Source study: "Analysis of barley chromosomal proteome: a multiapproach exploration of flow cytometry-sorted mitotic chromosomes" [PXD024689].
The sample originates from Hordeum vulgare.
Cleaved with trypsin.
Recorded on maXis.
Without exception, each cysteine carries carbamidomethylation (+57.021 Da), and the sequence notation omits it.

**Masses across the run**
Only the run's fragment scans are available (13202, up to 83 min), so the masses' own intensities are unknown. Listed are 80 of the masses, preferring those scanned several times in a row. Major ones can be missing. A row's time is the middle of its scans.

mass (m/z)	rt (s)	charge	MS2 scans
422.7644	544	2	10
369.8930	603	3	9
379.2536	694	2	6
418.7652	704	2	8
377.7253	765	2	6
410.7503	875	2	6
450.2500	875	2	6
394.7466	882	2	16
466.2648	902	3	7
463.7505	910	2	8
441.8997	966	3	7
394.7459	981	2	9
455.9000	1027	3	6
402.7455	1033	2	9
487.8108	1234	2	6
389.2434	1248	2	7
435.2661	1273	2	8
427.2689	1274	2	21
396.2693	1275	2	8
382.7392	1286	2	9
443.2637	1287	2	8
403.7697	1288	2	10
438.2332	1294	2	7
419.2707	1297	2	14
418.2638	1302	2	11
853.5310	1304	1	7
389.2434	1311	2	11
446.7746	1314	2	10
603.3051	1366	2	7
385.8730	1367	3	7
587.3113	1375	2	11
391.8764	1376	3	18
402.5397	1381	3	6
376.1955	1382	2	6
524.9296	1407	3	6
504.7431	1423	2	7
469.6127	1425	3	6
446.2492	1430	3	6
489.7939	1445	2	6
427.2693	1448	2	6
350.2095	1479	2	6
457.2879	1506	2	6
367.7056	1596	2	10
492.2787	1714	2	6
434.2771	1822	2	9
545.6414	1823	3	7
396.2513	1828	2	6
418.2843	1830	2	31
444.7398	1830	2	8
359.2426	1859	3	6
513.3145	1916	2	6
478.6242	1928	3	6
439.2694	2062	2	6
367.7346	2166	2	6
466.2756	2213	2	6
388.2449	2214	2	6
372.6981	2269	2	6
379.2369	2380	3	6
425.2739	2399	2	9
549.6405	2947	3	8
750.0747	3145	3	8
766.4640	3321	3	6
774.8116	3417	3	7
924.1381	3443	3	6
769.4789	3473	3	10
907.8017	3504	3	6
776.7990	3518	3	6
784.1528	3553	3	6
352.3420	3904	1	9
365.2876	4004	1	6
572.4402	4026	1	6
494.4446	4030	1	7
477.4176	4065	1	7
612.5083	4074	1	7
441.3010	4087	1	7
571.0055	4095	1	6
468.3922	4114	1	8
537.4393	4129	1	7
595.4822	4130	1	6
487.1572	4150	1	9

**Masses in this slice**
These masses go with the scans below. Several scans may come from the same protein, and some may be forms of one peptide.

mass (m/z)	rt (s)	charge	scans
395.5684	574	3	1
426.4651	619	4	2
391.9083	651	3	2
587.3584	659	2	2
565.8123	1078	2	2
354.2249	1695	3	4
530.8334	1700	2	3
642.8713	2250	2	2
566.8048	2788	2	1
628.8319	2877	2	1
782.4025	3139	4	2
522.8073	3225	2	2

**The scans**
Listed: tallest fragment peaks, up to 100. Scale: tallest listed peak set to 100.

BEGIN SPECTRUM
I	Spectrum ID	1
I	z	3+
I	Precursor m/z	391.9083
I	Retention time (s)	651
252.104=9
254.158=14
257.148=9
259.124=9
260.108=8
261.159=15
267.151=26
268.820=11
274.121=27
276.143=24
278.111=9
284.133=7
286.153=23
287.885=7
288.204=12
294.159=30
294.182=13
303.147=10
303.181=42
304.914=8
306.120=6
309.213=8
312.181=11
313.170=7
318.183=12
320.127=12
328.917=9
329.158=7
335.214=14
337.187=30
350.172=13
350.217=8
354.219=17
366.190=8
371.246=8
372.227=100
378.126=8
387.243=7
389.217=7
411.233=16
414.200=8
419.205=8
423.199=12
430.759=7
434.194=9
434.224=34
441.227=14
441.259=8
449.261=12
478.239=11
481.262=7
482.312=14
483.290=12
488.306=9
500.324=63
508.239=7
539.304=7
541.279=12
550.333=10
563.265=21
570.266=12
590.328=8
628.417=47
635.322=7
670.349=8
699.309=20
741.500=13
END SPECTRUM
Annotated peaks:
y3	372.227
y4	500.324
y5	628.417
y4-H2O	482.312
y6	741.500
internal GFI	318.183
y4-NH3	483.290
b3	320.127
b8-H2O++	441.259
Best candidate: DGFIIKKPQK, 99%

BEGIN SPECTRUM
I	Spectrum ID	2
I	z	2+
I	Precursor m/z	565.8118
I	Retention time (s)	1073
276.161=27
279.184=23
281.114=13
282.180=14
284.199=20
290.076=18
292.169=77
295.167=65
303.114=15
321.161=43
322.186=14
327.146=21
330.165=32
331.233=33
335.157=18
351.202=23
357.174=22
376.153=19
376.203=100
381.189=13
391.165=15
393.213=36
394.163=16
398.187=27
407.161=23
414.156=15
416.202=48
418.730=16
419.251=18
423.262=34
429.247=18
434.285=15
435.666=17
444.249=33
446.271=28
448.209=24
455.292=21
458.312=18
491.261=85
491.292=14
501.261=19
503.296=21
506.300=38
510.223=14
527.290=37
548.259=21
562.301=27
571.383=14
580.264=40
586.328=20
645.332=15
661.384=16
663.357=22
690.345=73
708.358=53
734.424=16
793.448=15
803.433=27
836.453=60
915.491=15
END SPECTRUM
Annotated peaks: -
Best candidate: unidentified

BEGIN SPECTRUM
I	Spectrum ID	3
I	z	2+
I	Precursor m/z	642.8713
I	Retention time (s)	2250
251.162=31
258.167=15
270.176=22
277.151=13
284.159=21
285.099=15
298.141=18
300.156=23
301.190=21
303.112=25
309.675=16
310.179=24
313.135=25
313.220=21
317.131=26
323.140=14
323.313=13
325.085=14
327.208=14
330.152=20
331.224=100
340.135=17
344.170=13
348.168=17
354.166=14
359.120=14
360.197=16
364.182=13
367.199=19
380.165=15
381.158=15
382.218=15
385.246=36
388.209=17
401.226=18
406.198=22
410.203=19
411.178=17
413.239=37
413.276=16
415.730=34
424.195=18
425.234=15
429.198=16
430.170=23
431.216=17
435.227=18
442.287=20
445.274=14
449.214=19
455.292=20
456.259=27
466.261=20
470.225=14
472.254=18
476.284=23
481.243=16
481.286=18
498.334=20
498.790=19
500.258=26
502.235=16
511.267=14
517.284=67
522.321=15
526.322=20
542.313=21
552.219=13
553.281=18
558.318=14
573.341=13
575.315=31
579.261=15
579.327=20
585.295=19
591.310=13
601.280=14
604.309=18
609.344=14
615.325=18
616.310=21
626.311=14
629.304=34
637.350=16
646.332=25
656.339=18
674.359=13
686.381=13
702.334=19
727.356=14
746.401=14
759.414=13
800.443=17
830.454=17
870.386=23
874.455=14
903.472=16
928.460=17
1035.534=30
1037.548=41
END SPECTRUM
Annotated peaks:
y2	331.224
y4	517.284
y7++	415.730
y5-NH3	629.304
y4-NH3	500.258
y5	646.332
b5	526.322
b4	455.292
a5	498.334
y7	830.454
y8-NH3	928.460
y6	759.414
Best candidate: LLLDAIEGERR, 98%

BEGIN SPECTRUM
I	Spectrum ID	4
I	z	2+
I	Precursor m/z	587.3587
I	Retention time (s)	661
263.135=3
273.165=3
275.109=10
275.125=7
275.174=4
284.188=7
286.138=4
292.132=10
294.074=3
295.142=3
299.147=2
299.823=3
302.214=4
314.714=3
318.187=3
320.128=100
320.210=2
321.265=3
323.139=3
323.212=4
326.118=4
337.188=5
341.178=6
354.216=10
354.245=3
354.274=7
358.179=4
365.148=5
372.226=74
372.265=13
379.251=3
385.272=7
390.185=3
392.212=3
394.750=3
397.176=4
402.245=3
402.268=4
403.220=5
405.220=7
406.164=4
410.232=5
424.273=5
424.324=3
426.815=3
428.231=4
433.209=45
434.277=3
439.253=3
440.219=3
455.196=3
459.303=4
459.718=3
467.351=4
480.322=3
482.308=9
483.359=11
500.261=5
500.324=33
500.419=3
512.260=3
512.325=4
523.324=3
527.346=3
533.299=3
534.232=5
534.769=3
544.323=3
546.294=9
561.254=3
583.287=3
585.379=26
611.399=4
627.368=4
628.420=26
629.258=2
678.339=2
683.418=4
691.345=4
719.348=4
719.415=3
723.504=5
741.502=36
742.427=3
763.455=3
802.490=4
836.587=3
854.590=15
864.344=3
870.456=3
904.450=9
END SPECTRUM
Same neutral mass as scan 1, at another charge and at about the same time. The peaks in common include that scan's b3, y3, y4, y5 and y6.
Annotated peaks:
b3	320.128
y3	372.226
b4	433.209
y6	741.502
y4	500.324
y5	628.420
y7	854.590
y3-H2O	354.216
a3	292.132
b5	546.294
a4	405.220
y2	275.174
b7	802.490
y5-NH3	611.399
y5++	314.714
internal GFI	318.187
Best candidate: DGFIIKKPQK, 99%

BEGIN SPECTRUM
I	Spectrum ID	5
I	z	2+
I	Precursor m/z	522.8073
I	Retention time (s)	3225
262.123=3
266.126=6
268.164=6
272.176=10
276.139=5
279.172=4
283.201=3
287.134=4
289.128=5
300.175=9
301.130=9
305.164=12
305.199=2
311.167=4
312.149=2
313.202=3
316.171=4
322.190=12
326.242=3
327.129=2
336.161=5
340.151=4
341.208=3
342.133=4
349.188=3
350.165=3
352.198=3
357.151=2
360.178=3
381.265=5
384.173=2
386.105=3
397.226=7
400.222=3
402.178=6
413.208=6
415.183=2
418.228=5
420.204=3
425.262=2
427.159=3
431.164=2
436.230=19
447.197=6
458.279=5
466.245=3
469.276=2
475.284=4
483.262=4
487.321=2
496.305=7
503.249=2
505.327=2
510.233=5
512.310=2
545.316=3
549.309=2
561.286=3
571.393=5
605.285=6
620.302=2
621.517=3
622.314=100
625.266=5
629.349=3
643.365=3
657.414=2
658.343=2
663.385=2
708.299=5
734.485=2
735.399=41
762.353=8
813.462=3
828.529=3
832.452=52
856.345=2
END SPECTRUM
Annotated peaks:
y4	622.314
y6	832.452
y5	735.399
y3	436.230
y2	322.190
y2-NH3	305.164
internal LW-CO	272.176
internal LW	300.175
internal WN	301.130
internal PLW	397.226
y4-NH3	605.285
internal LWNF	561.286
internal NF	262.123
internal PLWNF	658.343
Best candidate: VIPLWNFR, 99%

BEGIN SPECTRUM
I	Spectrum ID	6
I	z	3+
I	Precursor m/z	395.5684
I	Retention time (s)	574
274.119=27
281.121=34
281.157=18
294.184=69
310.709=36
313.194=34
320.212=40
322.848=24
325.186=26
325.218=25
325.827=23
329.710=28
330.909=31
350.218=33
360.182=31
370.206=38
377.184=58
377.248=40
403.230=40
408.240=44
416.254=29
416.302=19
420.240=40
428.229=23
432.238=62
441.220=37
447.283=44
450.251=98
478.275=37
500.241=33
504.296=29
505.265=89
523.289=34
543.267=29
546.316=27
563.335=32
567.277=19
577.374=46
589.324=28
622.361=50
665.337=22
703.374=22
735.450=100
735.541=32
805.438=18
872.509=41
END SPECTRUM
Annotated peaks:
y6	735.450
b4	450.251
y2	294.184
b4-H2O	432.238
internal QTF	377.184
y5	622.361
y7	872.509
b3	313.194
y4	523.289
b5	563.335
Best candidate: SKPHLVQTFK, 99%

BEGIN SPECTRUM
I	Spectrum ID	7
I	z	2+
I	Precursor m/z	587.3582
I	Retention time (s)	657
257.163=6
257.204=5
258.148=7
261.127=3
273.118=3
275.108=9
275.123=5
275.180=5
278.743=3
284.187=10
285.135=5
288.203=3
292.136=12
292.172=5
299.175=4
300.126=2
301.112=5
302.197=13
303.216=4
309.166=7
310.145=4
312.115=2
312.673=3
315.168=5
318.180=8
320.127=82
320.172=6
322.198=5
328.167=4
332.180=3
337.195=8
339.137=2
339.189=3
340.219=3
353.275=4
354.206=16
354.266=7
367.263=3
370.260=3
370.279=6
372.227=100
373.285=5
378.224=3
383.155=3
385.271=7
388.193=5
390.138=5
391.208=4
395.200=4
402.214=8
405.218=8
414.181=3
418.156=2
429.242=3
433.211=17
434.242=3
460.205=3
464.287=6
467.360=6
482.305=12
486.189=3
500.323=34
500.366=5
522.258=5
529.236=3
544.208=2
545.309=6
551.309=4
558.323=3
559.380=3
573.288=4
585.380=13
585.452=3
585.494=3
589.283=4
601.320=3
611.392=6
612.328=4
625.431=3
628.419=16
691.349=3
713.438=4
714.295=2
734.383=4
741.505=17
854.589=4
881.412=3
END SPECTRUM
Same precursor as scan 4 and at about the same time. Recurring here: that scan's b3, b4, y3, y4, y5, y6 and y7.
Annotated peaks:
y3	372.227
b3	320.127
y4	500.323
y6	741.505
b4	433.211
y5	628.419
a4	405.218
y2-NH3	258.148
y5-NH3	611.392
y2-H2O	257.163
y7	854.589
Best candidate: DGFIIKKPQK, 99%

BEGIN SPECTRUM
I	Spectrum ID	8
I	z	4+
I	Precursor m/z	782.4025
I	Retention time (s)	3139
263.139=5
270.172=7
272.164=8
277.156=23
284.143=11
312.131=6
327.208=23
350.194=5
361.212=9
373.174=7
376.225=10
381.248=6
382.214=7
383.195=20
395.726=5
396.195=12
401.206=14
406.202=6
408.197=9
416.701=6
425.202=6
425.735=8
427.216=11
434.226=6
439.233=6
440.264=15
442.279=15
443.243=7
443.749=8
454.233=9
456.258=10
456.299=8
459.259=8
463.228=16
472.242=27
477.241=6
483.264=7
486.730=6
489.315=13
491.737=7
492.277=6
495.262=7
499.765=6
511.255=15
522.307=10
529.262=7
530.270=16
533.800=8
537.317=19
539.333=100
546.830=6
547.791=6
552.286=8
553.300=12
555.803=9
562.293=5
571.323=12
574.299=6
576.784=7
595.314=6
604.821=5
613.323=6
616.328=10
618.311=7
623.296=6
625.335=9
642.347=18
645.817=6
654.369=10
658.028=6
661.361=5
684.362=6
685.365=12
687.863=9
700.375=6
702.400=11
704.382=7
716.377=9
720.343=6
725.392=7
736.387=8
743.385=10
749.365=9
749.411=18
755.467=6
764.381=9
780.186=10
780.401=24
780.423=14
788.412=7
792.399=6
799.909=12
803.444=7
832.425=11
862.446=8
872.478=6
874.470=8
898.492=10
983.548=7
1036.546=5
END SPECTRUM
Annotated peaks: -
Best candidate: no confident match

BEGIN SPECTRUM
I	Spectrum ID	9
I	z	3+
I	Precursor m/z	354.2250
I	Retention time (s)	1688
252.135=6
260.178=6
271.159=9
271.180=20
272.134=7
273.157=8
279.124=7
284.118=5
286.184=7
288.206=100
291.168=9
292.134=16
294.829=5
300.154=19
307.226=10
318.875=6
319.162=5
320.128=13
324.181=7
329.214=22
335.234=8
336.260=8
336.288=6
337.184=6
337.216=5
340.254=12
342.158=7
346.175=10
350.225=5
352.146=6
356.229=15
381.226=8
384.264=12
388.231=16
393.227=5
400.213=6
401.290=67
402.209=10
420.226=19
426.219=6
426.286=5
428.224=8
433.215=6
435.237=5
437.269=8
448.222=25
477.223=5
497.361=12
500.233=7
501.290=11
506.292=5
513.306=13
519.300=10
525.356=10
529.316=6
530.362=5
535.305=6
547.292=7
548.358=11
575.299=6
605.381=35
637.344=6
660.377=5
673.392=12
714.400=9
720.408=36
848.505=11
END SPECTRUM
Annotated peaks:
y2	288.206
y3	401.290
y6	720.408
y5	605.381
internal KDGF	448.222
y2-NH3	271.180
internal DGF	320.128
b5	513.306
y3-NH3	384.264
y4	548.358
y7	848.505
b6	660.377
Best candidate: LVKDGFIIR, 99%

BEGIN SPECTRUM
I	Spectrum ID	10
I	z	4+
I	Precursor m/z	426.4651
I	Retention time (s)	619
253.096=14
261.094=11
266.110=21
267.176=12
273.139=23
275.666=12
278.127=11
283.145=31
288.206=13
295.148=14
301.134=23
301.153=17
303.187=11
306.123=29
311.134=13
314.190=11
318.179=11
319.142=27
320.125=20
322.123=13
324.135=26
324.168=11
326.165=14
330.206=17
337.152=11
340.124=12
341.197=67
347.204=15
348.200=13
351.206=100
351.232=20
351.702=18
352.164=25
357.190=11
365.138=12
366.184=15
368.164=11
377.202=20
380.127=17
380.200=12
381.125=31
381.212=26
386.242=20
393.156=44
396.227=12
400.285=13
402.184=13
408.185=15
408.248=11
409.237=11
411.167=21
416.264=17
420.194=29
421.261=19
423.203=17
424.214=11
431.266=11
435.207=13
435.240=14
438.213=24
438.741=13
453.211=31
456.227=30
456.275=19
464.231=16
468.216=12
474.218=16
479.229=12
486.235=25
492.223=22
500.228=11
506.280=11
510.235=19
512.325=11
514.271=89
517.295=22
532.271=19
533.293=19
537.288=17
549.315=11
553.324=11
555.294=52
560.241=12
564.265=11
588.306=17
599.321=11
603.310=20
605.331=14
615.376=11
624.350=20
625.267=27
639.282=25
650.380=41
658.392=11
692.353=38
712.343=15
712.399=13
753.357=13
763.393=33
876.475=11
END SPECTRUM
Annotated peaks:
y3	351.206
y4	514.271
b4-H2O	393.156
internal HSVE	453.211
b3-H2O	306.123
b3	324.135
b6	639.282
internal HGDK	438.213
b5-H2O	492.223
b4	411.167
b5	510.235
internal GDK	301.153
y10-H2O++	588.306
internal VEHG	423.203
b8-H2O++	408.185
internal VEH	366.184
b6-H2O++	311.134
internal YFG	368.164
internal HSV	324.168
Best candidate: ADHSVEHGDKIYFGK, 75%; alternatively another sequence or form, 25%
Probable co-eluting peptide: RAEELIHVGQK, 3+, precursor 427.25. Ions: b3 357.190, y4 431.266, b4 486.235, b5 599.321

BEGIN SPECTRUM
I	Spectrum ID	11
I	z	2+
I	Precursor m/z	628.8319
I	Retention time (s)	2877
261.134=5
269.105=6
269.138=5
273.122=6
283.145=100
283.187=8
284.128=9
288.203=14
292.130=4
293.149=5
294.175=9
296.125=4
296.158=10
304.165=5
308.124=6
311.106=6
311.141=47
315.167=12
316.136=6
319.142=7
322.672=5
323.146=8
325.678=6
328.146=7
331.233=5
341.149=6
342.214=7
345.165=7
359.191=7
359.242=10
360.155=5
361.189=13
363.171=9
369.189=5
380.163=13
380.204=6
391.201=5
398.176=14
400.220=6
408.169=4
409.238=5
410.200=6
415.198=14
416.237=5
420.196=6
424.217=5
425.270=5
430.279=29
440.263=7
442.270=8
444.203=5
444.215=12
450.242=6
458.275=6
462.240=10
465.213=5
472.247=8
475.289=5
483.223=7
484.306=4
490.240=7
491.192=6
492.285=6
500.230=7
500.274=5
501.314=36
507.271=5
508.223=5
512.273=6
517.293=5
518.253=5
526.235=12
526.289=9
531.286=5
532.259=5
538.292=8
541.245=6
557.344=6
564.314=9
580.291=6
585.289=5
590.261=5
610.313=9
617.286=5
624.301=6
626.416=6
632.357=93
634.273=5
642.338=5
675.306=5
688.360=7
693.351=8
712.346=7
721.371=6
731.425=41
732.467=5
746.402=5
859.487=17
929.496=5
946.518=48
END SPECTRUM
Annotated peaks:
a2	283.145
y6	632.357
y9	946.518
b2	311.141
y7	731.425
y5	501.314
y4	430.279
y8	859.487
b3	398.176
y2	288.203
b3-H2O	380.163
internal SQV	315.167
b4	526.235
internal FSQV	462.240
y3	359.242
internal FSQ	363.171
y10-H2O++	538.292
y3-NH3	342.214
b4-H2O	508.223
y9-NH3	929.496
Best candidate: YFSQVMAAALR, 99%

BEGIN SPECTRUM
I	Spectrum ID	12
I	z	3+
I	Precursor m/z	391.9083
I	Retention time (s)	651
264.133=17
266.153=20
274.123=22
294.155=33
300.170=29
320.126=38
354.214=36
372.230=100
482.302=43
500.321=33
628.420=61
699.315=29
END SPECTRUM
The same precursor as scan 1 and at about the same time. Recurring here: that scan's b3, y3, y4 and y5.
Annotated peaks:
y3	372.230
y5	628.420
b3	320.126
y3-H2O	354.214
y4	500.321
Best candidate: DGFIIKKPQK, 90%

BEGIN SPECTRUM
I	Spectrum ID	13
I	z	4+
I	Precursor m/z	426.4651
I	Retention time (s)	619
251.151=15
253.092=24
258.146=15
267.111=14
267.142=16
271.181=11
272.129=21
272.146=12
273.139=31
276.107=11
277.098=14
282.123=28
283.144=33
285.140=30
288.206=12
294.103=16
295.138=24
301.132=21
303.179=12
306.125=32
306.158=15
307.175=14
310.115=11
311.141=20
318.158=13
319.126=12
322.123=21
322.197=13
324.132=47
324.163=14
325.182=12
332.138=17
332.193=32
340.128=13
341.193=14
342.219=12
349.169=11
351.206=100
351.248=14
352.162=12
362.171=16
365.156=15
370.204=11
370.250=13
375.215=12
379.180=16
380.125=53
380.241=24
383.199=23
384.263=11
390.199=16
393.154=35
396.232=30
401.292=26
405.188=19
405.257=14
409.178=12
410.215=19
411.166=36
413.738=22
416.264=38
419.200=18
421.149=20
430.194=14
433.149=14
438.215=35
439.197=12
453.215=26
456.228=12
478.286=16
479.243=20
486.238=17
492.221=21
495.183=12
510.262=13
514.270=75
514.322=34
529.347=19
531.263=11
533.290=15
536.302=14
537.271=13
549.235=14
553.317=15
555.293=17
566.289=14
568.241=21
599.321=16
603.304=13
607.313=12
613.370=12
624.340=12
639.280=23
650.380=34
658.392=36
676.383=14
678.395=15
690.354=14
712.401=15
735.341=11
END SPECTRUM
Annotated peaks:
y3	351.206
y4	514.270
b3	324.132
b4	411.166
b4-H2O	393.154
internal HGDK	438.215
b3-H2O	306.125
internal HSVE	453.215
b6	639.280
b5-H2O	492.221
b6-H2O++	311.141
y12++	690.354
internal DHS	340.128
internal DHSV	439.197
internal HGD	310.115
Best candidate: ADHSVEHGDKIYFGK, 45%; alternatively another sequence or form, 55%
Probable co-eluting peptide: RAEELIHVGQK, 3+, precursor 427.25. Ions: y3 332.193, b4 486.238, b5 599.321, b6 712.401

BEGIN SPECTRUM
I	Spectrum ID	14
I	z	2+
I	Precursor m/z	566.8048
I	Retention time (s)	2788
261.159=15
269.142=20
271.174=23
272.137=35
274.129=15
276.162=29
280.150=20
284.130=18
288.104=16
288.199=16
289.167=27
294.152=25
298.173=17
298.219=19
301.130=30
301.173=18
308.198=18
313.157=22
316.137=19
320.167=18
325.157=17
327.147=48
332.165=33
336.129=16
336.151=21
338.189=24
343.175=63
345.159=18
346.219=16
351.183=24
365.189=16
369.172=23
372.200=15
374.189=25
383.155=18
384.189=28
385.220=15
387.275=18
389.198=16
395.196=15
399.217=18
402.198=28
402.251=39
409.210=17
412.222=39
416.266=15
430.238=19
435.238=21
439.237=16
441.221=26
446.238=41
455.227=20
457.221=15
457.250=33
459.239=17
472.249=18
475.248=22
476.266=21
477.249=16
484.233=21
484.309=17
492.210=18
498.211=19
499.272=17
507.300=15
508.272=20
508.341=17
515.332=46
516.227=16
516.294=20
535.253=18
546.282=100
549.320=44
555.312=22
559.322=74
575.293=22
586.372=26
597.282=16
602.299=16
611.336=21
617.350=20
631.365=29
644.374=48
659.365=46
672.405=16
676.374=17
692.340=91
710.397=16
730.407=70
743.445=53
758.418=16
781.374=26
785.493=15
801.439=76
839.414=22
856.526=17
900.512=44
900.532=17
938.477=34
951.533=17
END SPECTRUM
Annotated peaks:
y4	546.282
y7	801.439
y6	730.407
y5	659.365
y8	900.512
b3	332.165
y3	475.248
Best candidate: TMVAALANWR, 90%

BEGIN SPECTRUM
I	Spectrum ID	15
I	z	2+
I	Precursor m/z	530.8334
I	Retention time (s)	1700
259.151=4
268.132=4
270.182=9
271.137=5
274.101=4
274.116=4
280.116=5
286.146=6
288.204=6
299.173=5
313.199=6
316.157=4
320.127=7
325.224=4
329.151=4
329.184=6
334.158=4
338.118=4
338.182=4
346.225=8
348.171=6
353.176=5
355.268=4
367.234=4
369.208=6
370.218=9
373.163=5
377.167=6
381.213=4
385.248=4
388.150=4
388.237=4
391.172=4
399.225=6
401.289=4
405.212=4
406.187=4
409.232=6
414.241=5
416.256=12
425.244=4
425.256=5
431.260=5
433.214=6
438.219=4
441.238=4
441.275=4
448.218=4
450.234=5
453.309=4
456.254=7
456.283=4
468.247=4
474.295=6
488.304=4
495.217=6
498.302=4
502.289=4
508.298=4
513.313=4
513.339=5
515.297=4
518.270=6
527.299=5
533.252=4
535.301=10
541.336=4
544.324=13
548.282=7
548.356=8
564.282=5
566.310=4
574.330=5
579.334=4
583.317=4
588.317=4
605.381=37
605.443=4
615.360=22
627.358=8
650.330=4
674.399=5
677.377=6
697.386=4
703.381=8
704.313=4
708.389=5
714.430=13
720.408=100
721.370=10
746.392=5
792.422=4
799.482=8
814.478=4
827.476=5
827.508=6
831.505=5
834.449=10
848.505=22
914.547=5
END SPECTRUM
The same neutral mass as scan 9, at another charge and at about the same time. The peaks in common include that scan's b5, y2, y3, y4, y5, y6 and y7.
Annotated peaks:
y6	720.408
y5	605.381
y7	848.505
y6-NH3	703.381
y4	548.356
internal DGF	320.127
y8++	474.295
internal DGFI	433.214
y2	288.204
b4	456.283
y3	401.289
b5	513.313
Best candidate: LVKDGFIIR, 99%

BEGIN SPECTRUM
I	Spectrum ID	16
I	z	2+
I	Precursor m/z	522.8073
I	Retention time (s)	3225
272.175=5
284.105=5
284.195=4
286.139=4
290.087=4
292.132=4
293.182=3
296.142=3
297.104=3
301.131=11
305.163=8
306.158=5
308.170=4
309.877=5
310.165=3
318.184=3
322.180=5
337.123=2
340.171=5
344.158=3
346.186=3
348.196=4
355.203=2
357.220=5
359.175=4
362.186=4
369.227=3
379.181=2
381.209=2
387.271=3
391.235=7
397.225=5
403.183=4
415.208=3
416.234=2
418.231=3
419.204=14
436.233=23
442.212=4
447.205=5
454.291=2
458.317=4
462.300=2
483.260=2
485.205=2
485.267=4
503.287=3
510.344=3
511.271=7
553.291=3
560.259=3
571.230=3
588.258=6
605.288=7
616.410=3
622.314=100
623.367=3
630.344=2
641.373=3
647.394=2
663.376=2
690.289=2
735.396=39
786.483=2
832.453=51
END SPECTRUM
The same precursor as scan 5 and at about the same time. Shared peaks include that scan's y3, y4, y5 and y6.
Annotated peaks:
y4	622.314
y6	832.453
y5	735.396
y3	436.233
y3-NH3	419.204
internal WN	301.131
y2-NH3	305.163
y4-NH3	605.288
internal PLW	397.225
Best candidate: VIPLWNFR, 99%

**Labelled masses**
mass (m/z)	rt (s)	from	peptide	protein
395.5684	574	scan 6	SKPHLVQTFK	Annexin (M0WV50)
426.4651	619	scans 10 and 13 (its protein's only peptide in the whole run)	ADHSVEHGDKIYFGK (uncertain)	persulfide dioxygenase (A0A8I6X286), if the peptide is right (rests on one peptide)
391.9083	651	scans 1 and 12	DGFIIKKPQK	Ribosomal protein L19 (F2D101)
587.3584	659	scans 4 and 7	DGFIIKKPQK	Ribosomal protein L19 (F2D101)
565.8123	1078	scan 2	unknown	-
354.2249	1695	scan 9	LVKDGFIIR	a variant or close relative of Ribosomal protein L19 (F2D101)
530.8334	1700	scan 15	LVKDGFIIR	a variant or close relative of Ribosomal protein L19 (F2D101)
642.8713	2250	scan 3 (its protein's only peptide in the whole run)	LLLDAIEGERR	Glucose-6-phosphate 1-dehydrogenase (F2DMT4) (rests on one peptide)
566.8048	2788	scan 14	TMVAALANWR	Annexin (M0WV50)
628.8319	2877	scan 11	YFSQVMAAALR	Annexin (M0WV50)
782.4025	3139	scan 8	unknown	-
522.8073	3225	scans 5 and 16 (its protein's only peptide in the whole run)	VIPLWNFR	Predicted protein (F2D5A9) (rests on one peptide)

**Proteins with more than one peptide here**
- Scans 1, 4, 7, 9, 12 and 15: 2 peptides of Ribosomal protein L19 (LOC123448684, F2D101) or of its close relatives.
- Scans 6, 11 and 14: 3 peptides of Annexin (LOC123439981, M0WV50). These scans cover residues 24-33, 203-212 and 245-255 of its 316 residues.